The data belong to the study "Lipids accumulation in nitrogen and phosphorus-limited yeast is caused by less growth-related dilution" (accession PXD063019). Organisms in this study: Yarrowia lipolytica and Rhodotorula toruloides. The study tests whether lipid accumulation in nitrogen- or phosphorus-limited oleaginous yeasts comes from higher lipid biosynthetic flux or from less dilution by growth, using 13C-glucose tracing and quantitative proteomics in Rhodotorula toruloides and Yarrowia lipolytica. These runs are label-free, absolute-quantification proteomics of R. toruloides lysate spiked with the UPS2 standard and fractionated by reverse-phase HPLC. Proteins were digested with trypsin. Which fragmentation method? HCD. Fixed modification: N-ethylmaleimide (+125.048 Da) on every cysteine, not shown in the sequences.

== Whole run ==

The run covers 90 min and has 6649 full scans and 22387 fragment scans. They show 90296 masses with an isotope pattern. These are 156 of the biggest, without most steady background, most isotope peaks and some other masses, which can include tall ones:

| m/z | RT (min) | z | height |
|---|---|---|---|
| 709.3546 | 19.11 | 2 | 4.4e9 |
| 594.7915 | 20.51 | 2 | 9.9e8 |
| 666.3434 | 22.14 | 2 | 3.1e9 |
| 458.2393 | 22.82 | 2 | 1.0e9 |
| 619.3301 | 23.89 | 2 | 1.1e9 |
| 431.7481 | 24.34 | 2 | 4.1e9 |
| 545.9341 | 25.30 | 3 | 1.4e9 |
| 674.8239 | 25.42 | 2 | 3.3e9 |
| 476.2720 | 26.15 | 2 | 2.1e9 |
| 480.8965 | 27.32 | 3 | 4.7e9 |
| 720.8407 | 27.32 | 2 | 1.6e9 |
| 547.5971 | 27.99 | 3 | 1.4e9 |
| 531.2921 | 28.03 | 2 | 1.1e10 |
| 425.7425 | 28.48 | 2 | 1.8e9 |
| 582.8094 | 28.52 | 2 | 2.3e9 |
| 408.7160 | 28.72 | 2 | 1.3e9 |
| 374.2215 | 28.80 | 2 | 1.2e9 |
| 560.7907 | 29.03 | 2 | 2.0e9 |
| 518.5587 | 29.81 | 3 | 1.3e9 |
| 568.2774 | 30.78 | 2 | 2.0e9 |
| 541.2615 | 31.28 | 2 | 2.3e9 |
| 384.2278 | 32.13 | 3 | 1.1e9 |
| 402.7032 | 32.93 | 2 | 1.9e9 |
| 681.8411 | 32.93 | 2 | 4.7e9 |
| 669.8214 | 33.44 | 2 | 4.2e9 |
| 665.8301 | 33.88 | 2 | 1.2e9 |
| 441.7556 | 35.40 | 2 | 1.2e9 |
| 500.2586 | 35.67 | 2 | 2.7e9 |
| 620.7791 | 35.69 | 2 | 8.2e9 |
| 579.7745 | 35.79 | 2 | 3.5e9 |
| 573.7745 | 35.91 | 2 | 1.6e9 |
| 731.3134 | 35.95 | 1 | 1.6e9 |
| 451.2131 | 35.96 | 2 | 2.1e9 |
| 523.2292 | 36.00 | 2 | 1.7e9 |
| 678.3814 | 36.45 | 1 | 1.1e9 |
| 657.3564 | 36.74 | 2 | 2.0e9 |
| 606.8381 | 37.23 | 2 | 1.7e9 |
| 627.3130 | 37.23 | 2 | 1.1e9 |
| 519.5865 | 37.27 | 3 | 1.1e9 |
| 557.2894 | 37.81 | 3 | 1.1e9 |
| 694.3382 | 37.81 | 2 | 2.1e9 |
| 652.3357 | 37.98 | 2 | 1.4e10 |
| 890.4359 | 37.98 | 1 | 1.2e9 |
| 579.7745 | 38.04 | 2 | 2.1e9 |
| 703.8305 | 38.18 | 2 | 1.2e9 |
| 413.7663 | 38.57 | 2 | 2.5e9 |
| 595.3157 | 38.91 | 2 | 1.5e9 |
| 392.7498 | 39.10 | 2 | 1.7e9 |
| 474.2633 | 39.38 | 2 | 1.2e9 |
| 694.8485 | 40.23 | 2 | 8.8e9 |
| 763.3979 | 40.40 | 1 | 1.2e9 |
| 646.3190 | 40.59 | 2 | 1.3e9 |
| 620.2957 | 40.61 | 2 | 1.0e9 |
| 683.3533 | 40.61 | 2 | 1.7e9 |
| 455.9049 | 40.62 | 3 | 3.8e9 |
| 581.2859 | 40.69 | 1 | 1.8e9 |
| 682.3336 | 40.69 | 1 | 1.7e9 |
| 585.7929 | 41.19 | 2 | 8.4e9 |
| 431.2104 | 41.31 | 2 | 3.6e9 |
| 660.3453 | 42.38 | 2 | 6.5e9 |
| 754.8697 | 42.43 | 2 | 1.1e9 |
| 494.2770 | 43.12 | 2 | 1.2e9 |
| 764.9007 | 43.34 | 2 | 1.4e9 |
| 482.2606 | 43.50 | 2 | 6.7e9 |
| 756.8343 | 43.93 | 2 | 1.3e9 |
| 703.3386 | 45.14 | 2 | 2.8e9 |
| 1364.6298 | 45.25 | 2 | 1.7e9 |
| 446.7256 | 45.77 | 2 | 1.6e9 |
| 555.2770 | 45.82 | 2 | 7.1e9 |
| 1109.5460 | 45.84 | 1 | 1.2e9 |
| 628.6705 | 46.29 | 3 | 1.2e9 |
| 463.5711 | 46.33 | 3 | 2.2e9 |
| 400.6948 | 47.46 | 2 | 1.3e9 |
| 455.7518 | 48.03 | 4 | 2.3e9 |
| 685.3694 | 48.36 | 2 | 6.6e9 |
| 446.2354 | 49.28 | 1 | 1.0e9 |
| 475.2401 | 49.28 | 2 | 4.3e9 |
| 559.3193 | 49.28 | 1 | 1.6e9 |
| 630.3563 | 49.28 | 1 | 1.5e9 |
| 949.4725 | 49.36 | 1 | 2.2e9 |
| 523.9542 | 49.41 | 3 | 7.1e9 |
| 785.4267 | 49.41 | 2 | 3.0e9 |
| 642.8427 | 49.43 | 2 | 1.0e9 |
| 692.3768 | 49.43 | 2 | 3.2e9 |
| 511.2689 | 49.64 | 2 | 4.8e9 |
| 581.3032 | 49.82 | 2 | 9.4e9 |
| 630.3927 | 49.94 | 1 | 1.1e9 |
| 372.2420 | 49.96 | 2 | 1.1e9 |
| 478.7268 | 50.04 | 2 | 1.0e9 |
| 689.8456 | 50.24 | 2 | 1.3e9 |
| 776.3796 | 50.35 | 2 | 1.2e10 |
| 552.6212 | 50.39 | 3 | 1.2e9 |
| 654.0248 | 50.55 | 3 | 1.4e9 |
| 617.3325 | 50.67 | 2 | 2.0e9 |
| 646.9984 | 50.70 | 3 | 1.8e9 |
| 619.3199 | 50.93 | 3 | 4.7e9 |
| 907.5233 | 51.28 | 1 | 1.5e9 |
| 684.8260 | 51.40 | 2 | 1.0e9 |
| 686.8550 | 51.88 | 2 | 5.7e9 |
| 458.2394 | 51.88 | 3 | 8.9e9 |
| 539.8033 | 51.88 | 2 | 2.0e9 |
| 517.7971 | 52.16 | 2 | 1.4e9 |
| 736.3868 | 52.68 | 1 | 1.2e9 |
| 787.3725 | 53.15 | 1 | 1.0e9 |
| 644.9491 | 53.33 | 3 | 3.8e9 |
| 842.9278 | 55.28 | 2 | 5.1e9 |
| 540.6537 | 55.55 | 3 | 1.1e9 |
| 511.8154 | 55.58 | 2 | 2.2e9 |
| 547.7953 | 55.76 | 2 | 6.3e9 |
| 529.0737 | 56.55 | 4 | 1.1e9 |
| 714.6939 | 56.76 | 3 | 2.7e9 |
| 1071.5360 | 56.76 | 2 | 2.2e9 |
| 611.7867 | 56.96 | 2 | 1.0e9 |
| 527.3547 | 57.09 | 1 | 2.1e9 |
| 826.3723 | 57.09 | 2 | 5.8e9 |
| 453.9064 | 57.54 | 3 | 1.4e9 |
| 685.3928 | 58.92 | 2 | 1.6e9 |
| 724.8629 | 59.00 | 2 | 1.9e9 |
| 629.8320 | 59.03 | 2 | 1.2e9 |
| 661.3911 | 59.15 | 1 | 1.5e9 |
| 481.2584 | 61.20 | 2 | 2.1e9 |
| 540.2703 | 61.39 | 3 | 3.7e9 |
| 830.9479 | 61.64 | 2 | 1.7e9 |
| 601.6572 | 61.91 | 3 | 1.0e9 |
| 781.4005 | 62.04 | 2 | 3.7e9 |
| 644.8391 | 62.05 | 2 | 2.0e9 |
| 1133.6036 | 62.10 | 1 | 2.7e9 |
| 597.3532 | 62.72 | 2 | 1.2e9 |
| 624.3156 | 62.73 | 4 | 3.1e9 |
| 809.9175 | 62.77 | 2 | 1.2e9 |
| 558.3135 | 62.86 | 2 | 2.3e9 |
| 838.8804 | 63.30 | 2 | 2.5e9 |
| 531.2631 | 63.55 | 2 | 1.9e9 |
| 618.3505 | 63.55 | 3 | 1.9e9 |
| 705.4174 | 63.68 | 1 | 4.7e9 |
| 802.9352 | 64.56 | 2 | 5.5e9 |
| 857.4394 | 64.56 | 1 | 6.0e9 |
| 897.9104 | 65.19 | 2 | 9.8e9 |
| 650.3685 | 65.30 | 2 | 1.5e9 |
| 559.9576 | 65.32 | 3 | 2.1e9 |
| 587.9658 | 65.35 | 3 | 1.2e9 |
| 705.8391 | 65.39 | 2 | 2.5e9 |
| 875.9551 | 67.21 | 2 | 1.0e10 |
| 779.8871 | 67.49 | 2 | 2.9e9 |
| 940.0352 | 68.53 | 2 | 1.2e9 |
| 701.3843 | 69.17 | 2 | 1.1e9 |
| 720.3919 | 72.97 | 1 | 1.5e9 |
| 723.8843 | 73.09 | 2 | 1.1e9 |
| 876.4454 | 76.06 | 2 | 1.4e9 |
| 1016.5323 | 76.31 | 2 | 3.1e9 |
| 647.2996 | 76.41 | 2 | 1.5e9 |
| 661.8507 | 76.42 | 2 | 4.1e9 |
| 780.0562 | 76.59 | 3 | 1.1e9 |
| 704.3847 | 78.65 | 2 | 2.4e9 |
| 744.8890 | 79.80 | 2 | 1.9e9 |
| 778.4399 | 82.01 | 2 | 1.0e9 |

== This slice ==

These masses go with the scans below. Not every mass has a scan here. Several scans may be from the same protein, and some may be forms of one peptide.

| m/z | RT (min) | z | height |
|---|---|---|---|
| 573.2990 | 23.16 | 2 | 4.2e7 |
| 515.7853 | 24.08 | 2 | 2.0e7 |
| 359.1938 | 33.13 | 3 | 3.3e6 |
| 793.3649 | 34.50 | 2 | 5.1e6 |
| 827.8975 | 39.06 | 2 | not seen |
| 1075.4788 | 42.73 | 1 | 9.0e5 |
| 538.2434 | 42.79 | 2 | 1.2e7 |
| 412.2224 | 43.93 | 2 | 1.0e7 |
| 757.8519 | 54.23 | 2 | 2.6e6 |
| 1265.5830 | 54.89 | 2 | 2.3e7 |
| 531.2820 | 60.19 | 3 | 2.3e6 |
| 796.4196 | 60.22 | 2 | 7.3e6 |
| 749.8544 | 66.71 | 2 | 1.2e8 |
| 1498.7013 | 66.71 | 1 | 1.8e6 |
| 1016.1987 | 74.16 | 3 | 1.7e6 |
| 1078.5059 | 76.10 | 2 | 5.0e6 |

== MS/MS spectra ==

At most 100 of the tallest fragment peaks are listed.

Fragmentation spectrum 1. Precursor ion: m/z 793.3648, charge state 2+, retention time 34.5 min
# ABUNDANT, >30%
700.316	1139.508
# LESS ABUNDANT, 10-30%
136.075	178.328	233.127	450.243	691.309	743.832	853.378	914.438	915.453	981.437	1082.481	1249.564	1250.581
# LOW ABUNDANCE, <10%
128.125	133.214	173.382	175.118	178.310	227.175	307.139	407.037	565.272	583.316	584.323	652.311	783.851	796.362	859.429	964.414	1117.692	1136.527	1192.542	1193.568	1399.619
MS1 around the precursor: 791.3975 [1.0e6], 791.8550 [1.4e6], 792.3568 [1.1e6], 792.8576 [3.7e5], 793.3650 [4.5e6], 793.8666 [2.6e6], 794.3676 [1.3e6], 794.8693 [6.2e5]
Hits:
1) VSPYGTQGGSSN[+0.9840]GFAR (99%)
Explained peaks: 700.316 y14^2; 1139.508 y12; 853.378 y9; 691.309 y14-H2O^2; 450.243 y4; 743.832 y15^2; 136.075 immonium Y; 1082.481 y11; 981.437 y10; 1399.619 y14; 652.311 y6; 964.414 y10-NH3; 565.272 y5; 796.362 y8; 175.118 y1

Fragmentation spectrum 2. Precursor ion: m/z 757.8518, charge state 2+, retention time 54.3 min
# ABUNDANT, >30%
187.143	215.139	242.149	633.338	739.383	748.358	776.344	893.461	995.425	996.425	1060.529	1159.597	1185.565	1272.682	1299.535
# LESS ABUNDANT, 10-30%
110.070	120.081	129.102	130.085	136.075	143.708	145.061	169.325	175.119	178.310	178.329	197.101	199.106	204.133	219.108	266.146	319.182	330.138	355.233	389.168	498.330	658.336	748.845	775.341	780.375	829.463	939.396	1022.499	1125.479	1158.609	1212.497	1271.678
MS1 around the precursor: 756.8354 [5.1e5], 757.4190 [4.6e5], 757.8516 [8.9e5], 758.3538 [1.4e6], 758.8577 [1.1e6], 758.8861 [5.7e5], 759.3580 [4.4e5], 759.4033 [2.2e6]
Hits:
1) SGGQYEIM[+15.9949]GLMQGK (95%)
Explained peaks: 893.461 y8; 1185.565 y10; 633.338 y6; 1022.499 y9; 780.375 y7; 136.075 immonium Y; 939.396 b9; 829.463 y8-CH4SO; 748.845 prec-H2O^2; 330.138 b4; 204.133 y2; 130.085 y1-NH3; 145.061 b2; 129.102 y1-H2O

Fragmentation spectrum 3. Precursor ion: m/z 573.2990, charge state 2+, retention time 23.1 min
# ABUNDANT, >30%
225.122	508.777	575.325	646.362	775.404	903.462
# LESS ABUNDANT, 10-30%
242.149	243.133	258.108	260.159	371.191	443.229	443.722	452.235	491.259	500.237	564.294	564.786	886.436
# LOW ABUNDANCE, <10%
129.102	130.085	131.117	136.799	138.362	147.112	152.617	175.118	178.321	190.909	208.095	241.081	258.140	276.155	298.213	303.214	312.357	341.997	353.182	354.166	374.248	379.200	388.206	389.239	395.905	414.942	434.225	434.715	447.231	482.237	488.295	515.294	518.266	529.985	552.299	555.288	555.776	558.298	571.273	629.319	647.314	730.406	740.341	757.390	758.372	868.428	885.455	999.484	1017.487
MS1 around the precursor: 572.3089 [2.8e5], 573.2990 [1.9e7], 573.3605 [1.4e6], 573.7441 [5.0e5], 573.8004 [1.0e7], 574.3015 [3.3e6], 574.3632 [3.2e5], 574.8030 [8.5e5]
Hits:
1) [+42.0106]-SLQEASNARK (99%)
Explained peaks: 775.404 y7; 646.362 y6; 225.122 b2-H2O; 903.462 y8; 575.325 y5; 508.777 y9^2; 242.149 int. LQ; 443.722 y8-NH3^2; 371.191 b3; 452.235 y8^2; 564.786 prec-NH3^2; 564.294 prec-H2O^2; 443.229 y8-H2O^2; 500.237 b4; 886.436 y8-NH3; 258.108 int. QE; 243.133 b2; 488.295 y4; 757.390 y7-H2O; 999.484 b9; 758.372 y7-NH3; 379.200 y7-H2O^2; 353.182 b3-H2O; 147.112 y1; 571.273 b5; 354.166 b3-NH3; 885.455 y8-H2O; 303.214 y2; 558.298 y5-NH3; 374.248 y3; 388.206 y7^2; 129.102 y1-H2O; 130.085 y1-NH3

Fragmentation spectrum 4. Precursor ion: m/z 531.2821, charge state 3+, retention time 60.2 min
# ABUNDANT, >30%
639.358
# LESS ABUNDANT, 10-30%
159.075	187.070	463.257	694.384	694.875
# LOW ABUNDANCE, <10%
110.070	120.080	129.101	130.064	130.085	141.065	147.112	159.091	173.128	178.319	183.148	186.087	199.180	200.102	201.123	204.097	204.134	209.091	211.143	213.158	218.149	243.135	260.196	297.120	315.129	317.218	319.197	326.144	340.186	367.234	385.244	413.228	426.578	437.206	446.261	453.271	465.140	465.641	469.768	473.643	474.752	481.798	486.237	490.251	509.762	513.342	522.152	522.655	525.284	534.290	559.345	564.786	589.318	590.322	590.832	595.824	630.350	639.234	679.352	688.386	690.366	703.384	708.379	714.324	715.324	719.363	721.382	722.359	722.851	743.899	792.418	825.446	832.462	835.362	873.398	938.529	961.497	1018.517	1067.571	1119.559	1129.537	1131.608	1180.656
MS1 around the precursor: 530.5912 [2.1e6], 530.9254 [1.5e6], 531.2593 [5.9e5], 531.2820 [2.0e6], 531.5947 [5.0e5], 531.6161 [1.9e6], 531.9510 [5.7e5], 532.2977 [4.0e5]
Hits:
1) DAQPLELHEIEGIK (99%)
Explained peaks: 639.358 y11^2; 694.875 y12-NH3^2; 159.075 a2; 187.070 b2; 694.384 y12-H2O^2; 825.446 y7; 1067.571 y9; 590.832 y10^2; 147.112 y1; 315.129 b3; 938.529 y8; 183.148 int. PL-CO; 534.290 y9^2; 525.284 prec-H2O^3; 340.186 int. PLE; 688.386 y6; 469.768 y8^2; 211.143 int. PL; 260.196 y2; 413.228 y7^2; 317.218 y3; 1180.656 y10; 130.085 y1-NH3; 559.345 y5; 129.101 y1-H2O; 110.070 immonium H; 453.271 int. PLEL; 297.120 b3-H2O; 630.350 y11-H2O^2; 446.261 y4; 703.384 y12^2; 243.135 int. LE; 200.102 int. AQ; 564.786 b10-H2O^2

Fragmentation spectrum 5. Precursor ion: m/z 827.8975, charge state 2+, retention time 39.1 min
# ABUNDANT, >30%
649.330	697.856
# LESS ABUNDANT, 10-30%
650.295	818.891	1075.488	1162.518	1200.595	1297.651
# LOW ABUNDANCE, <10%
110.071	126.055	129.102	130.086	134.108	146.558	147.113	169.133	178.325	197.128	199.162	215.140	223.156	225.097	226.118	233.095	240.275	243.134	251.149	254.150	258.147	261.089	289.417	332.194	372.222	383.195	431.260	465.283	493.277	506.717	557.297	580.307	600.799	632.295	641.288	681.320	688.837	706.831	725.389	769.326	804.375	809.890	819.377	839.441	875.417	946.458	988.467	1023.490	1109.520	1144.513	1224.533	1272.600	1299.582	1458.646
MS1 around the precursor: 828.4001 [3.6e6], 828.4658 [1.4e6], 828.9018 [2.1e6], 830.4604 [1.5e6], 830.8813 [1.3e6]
Hits:
1) EMPPPTYNPAGGAPQK (99%)
Explained peaks: 697.856 y14^2; 649.330 y13^2; 818.891 prec-H2O^2; 1297.651 y13; 1200.595 y12; 372.222 y3; 725.389 y8; 147.113 y1; 819.377 prec-NH3^2; 233.095 a2; 600.799 y12^2; 839.441 y9; 261.089 b2; 130.086 y1-NH3; 129.102 y1-H2O; 226.118 int. PQ; 258.147 y2-NH3; 557.297 y6

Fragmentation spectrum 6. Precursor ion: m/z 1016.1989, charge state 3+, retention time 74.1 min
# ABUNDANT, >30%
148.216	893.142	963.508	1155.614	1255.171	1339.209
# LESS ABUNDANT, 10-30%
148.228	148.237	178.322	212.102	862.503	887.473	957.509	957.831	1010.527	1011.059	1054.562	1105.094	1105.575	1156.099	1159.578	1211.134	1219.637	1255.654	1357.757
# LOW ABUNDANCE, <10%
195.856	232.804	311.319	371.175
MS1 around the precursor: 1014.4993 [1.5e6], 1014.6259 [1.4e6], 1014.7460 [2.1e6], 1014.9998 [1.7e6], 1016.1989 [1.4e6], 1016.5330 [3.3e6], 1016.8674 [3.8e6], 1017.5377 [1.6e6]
Hits:
1) SAPNPAAQTTSPAQ[+0.9840]GPVIPQRLPFTEELK (80%)
Explained peaks: 963.508 y27^3; 1339.209 y25^2; 1155.614 y21^2; 1255.171 y23^2; 1011.059 y18^2; 1219.637 y22^2; 1357.757 y11; 1054.562 y19^2; 1105.094 y20^2; 1211.134 y22-NH3^2; 1010.527 prec-NH3^3; 862.503 y15^2

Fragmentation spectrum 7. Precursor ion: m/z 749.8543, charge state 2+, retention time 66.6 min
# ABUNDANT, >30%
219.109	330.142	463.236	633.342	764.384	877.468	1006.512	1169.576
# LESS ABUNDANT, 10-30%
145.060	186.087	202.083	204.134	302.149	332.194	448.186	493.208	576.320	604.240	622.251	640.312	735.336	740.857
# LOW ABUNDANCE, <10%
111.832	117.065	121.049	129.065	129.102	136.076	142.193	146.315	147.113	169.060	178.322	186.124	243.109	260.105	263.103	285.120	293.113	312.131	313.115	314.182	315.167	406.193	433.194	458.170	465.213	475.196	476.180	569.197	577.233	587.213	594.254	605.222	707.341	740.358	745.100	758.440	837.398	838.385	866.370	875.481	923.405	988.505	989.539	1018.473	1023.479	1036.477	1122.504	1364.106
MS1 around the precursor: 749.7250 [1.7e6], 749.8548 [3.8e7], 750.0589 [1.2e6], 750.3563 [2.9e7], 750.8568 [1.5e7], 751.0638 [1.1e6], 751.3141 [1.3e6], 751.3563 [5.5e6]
Against scan 2, this peptide measures about 16.00 Da lighter. Shared peaks include scan 2's b2, b4, y2 and y6. Shifted by that mass: scan 2's b9 to 923.405, y7 to 764.384, y8 to 877.468, y9 to 1006.512, y10 to 1169.576.
Hits:
1) SGGQYEIMGLMQGK (99%)
Explained peaks: 1169.576 y10; 764.384 y7; 1006.512 y9; 877.468 y8; 633.342 y6; 463.236 y4; 330.142 b4; 204.134 y2; 332.194 y3; 622.251 b6; 186.087 int. GQ; 493.208 b5; 735.336 b7; 604.240 b6-H2O; 640.312 y11-H2O^2; 576.320 y5; 740.857 prec-H2O^2; 145.060 b2; 202.083 b3; 302.149 a4; 476.180 b5-NH3; 465.213 a5; 243.109 int. GGQ; 315.167 y3-NH3; 1036.477 b10; 605.222 b6-NH3; 147.113 y1; 314.182 y3-H2O; 988.505 y9-H2O; 866.370 b8; 594.254 a6; 293.113 int. YE; 838.385 a8; 136.076 immonium Y; 707.341 a7; 260.105 int. MQ; 1018.473 b10-H2O; 313.115 b4-NH3; 475.196 b5-H2O; 923.405 b9; 312.131 b4-H2O; 129.102 y1-H2O; 117.065 a2; 433.194 int. MGLM; 186.124 y2-H2O

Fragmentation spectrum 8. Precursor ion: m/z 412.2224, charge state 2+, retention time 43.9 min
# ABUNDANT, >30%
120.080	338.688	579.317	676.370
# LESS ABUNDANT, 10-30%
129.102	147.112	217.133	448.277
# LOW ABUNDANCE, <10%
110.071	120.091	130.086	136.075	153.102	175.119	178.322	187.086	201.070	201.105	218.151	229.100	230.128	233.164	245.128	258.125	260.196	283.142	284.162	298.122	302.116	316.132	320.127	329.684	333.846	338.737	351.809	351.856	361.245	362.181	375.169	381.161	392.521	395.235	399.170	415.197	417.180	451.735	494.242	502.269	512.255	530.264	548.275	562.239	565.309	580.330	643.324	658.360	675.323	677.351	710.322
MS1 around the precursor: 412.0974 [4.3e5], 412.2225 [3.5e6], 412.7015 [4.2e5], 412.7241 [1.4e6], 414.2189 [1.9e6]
Hits:
1) FPMSTLK (99%)
Explained peaks: 338.688 y6^2; 120.080 immonium F; 676.370 y6; 579.317 y5; 448.277 y4; 147.112 y1; 217.133 a2; 129.102 y1-H2O; 130.086 y1-NH3; 201.105 int. PM-CO; 417.180 int. PMST; 229.100 int. PM; 260.196 y2; 245.128 b2; 530.264 int. PMSTL; 316.132 int. PMS; 361.245 y3; 329.684 y6-H2O^2; 320.127 int. MST; 658.360 y6-H2O; 302.116 int. MST-H2O; 298.122 int. PMS-H2O

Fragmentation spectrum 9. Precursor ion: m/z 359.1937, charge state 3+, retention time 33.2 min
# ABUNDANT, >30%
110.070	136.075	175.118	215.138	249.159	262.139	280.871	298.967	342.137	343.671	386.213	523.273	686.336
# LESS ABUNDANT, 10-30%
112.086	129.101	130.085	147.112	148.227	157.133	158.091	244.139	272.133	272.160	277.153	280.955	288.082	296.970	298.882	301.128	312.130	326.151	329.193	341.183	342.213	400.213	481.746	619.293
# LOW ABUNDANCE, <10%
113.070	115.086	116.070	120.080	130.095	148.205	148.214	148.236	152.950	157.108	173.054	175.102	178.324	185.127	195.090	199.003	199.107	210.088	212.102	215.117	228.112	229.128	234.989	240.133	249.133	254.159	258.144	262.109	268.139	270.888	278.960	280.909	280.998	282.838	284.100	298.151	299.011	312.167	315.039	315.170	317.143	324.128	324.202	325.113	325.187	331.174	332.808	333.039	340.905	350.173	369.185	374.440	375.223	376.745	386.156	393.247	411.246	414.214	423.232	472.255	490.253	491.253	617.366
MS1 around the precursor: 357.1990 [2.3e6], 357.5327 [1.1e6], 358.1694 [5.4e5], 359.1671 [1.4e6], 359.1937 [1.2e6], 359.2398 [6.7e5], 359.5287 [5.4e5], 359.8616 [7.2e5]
Hits:
1) IYIYHGPGR (99%)
Explained peaks: 175.118 y1; 262.139 y5^2; 386.213 y4; 136.075 immonium Y; 249.159 a2; 686.336 y6; 523.273 y5; 343.671 y6^2; 110.070 immonium H; 481.746 y8^2; 301.128 int. YH; 158.091 y1-NH3; 277.153 b2; 329.193 y3; 400.213 y7^2; 112.086 immonium R-NH3; 414.214 int. IYH; 157.108 y1-H2O; 212.102 int. GPG; 369.185 y4-NH3; 312.167 y3-NH3

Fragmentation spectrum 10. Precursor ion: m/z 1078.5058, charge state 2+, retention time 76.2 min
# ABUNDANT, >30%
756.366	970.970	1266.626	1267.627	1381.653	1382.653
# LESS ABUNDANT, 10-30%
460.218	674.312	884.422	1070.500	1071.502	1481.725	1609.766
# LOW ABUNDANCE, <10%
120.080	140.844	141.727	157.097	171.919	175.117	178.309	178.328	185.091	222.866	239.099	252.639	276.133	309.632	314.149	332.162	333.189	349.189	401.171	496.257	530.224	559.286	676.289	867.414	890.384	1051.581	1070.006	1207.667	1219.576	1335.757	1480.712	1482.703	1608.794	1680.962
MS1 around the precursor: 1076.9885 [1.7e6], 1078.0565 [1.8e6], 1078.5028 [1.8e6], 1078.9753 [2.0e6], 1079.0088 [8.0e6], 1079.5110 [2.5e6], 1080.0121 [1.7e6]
Hits:
1) SEPSFQVDPVWQPYYSAR (99%)
Explained peaks: 1266.626 y10; 1382.653 b12-H2O; 756.366 y6; 1381.653 y11; 674.312 int. PSFQVD; 460.218 int. PSFQ; 1071.502 y8 M+1; 1070.500 y8; 884.422 y7; 559.286 int. PSFQV; 1480.712 y12; 276.133 int. FQ; 676.289 b6; 185.091 int. PS; 1070.006 prec-NH3^2; 333.189 y3; 314.149 int. PSF-H2O; 530.224 b5-H2O; 332.162 int. PSF; 1608.794 y13; 120.080 immonium F; 867.414 y7-NH3; 401.171 b4; 890.384 b8; 496.257 y4; 157.097 int. PS-CO; 175.117 y1

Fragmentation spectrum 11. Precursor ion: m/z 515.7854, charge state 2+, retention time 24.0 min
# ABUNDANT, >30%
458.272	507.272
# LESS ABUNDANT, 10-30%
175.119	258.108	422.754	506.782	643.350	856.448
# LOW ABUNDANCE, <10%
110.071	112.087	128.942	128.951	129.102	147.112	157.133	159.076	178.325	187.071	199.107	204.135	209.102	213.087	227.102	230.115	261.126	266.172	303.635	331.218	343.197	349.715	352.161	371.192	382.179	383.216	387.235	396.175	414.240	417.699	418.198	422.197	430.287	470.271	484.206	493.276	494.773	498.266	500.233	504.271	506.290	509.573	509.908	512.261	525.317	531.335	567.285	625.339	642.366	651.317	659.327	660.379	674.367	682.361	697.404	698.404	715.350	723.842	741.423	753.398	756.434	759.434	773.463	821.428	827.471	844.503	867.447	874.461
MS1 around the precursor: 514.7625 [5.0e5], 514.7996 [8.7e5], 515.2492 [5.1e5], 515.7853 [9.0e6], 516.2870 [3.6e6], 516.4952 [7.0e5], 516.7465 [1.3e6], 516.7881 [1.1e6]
Hits:
1) N[+0.9840]AAIETVRR (99%)
Explained peaks: 458.272 y8^2; 507.272 prec-NH3^2; 175.119 y1; 643.350 y5-NH3; 258.108 b3; 856.448 b8; 422.754 y7^2; 506.782 prec-H2O^2; 660.379 y5; 187.071 b2; 756.434 y6-NH3; 159.076 a2; 387.235 y6^2; 531.335 y4; 827.471 y7-NH3; 266.172 y4^2; 773.463 y6; 371.192 b4; 343.197 a4; 414.240 y7-NH3^2; 112.087 immonium R-NH3; 500.233 b5; 430.287 y3; 844.503 y7; 230.115 a3; 331.218 y2; 642.366 y5-H2O

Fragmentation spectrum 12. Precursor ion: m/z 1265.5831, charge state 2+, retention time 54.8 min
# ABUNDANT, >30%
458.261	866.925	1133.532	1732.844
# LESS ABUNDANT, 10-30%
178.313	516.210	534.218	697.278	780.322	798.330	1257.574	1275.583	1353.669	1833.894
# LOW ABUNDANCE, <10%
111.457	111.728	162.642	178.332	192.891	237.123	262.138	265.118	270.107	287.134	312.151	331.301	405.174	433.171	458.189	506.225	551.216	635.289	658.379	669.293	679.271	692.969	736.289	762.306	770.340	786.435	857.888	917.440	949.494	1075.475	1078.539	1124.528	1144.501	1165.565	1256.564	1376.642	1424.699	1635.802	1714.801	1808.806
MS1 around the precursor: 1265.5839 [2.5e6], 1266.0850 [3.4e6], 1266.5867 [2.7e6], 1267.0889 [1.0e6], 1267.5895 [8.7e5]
Hits:
1) TYPDGYTPPNASTSEYQSIPVDK (99%)
Explained peaks: 458.261 y4; 866.925 y16^2; 1732.844 y16; 1133.532 y21^2; 780.322 b7-H2O; 534.218 b5; 516.210 b5-H2O; 798.330 b7; 1833.894 y17; 697.278 b6; 1353.669 y12; 679.271 b6-H2O; 917.440 y17^2; 262.138 y2; 270.107 int. PDG; 770.340 a7; 433.171 int. YPDG; 658.379 y6; 786.435 y7; 1424.699 y13; 949.494 y8; 237.123 a2; 1635.802 y15; 1124.528 y21-H2O^2; 506.225 a5; 1165.565 y10; 1256.564 prec-H2O^2; 1714.801 y16-H2O; 1078.539 y9; 265.118 b2

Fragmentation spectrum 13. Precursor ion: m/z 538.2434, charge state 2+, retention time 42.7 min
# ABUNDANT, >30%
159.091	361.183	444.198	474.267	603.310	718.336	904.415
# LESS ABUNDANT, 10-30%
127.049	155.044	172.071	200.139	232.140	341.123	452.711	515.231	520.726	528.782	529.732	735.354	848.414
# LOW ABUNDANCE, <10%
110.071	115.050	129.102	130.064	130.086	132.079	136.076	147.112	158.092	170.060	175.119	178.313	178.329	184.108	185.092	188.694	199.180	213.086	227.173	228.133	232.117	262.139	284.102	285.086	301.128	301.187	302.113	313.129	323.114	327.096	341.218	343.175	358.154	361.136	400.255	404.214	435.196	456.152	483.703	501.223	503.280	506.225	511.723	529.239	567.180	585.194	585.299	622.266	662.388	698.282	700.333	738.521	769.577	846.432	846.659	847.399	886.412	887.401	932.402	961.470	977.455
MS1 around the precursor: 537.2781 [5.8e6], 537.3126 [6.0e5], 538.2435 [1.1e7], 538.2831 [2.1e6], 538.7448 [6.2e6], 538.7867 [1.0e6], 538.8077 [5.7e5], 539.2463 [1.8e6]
Hits:
1) GNWDELEGR (99%)
Explained peaks: 718.336 y6; 603.310 y5; 904.415 y7; 159.091 immonium W; 444.198 y7-NH3^2; 474.267 y4; 361.183 y3; 232.140 y2; 452.711 y7^2; 172.071 b2; 529.732 prec-NH3^2; 341.123 b3-NH3; 155.044 b2-NH3; 456.152 b4-NH3; 585.299 y5-H2O; 302.113 int. WD; 358.154 b3; 585.194 b5-NH3; 175.119 y1; 698.282 b6-NH3; 529.239 prec-H2O^2; 501.223 y8-NH3^2; 886.412 y7-H2O; 343.175 y3-H2O; 158.092 y1-NH3; 301.128 int. NW

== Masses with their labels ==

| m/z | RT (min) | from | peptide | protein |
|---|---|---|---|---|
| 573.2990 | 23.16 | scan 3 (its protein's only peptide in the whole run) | [+42.0106]-SLQEASNARK | Cwf18 pre-mRNA splicing factor-domain containing protein (A0A0K3CHC8) (rests on one peptide) |
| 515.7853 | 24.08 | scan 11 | N[+0.9840]AAIETVRR | Pyruvate carboxylase (A0A0K3CJJ9) |
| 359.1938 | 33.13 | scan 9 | IYIYHGPGR | SNF2 family DNA-dependent ATPase (A0A2T0ABB4) |
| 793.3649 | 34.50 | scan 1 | VSPYGTQGGSSN[+0.9840]GFAR | SNF2 family DNA-dependent ATPase (A0A2T0ABB4) |
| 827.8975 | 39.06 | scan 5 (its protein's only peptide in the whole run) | EMPPPTYNPAGGAPQK | BY PROTMAP: gi|472588430|gb|EMS25902.1| secretory pathway protein Ssp120 [Rhodosporidium toruloides NP11] gi|647396222|emb|CDR38246.1| RHTO0S03e06678g1_1 [Rhodosporidium toruloides] (A0A0K3C7X5) (rests on one peptide) |
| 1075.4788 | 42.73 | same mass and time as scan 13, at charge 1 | GNWDELEGR | BY PROTMAP: gi|472586502|gb|EMS24021.1| opioid growth factor receptor-like protein [Rhodosporidium toruloides NP11] gi|647397906|emb|CDR41317.1| RHTO0S06e00650g1_1 [Rhodosporidium toruloides] (A0A0K3C8P3) |
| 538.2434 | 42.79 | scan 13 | GNWDELEGR | BY PROTMAP: gi|472586502|gb|EMS24021.1| opioid growth factor receptor-like protein [Rhodosporidium toruloides NP11] gi|647397906|emb|CDR41317.1| RHTO0S06e00650g1_1 [Rhodosporidium toruloides] (A0A0K3C8P3) |
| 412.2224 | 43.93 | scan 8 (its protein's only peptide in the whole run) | FPMSTLK | General transcription and DNA repair factor IIH subunit TFB4 (A0A0K3CL71) (rests on one peptide) |
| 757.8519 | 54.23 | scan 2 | SGGQYEIM[+15.9949]GLMQGK | COP9 signalosome complex subunit 5 (A0A0K3CIH9) |
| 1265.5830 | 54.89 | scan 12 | TYPDGYTPPNASTSEYQSIPVDK | COP9 signalosome complex subunit 5 (A0A0K3CIH9) |
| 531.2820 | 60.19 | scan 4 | DAQPLELHEIEGIK | BY PROTMAP: gi|472586502|gb|EMS24021.1| opioid growth factor receptor-like protein [Rhodosporidium toruloides NP11] gi|647397906|emb|CDR41317.1| RHTO0S06e00650g1_1 [Rhodosporidium toruloides] (A0A0K3C8P3) |
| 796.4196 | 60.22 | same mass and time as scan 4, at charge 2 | DAQPLELHEIEGIK | BY PROTMAP: gi|472586502|gb|EMS24021.1| opioid growth factor receptor-like protein [Rhodosporidium toruloides NP11] gi|647397906|emb|CDR41317.1| RHTO0S06e00650g1_1 [Rhodosporidium toruloides] (A0A0K3C8P3) |
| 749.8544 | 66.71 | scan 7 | SGGQYEIMGLMQGK | COP9 signalosome complex subunit 5 (A0A0K3CIH9) |
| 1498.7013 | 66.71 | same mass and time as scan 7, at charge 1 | SGGQYEIMGLMQGK | COP9 signalosome complex subunit 5 (A0A0K3CIH9) |
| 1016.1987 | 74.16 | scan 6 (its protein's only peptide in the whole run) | SAPNPAAQTTSPAQ[+0.9840]GPVIPQRLPFTEELK (uncertain) | MICOS complex subunit MIC12 (A0A061B7B2), if the peptide is right (rests on one peptide) |
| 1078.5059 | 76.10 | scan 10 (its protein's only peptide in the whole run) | SEPSFQVDPVWQPYYSAR | BY PROTMAP: gi|472585705|gb|EMS23256.1| sphingomyelin phosphodiesterase [Rhodosporidium toruloides NP11] gi|647400608|emb|CDR46236.1| RHTO0S12e01882g1_1 [Rhodosporidium toruloides] (A0A0K3CQL2) (rests on one peptide) |

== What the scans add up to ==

- Scans 1 and 9: 2 peptides of SNF2 family DNA-dependent ATPase (AAT19DRAFT_14315, A0A2T0ABB4). These scans cover residues 179-194 and 868-876 of its 1546 residues.
- Scans 2, 7 and 12: 2 peptides of COP9 signalosome complex subunit 5 (FGENESH: predicted gene_10.162, A0A0K3CIH9). These scans cover residues 68-81 and 185-207 of its 389 residues.
- Scans 4 and 13: 2 peptides of BY PROTMAP: gi|472586502|gb|EMS24021.1| opioid growth factor receptor-like protein [Rhodosporidium toruloides NP11] gi|647397906|emb|CDR41317.1| RHTO0S06e00650g1_1 [Rhodosporidium toruloides] (FGENESH: predicted gene_2.27, A0A0K3C8P3). These scans cover residues 76-84 and 102-115 of its 294 residues.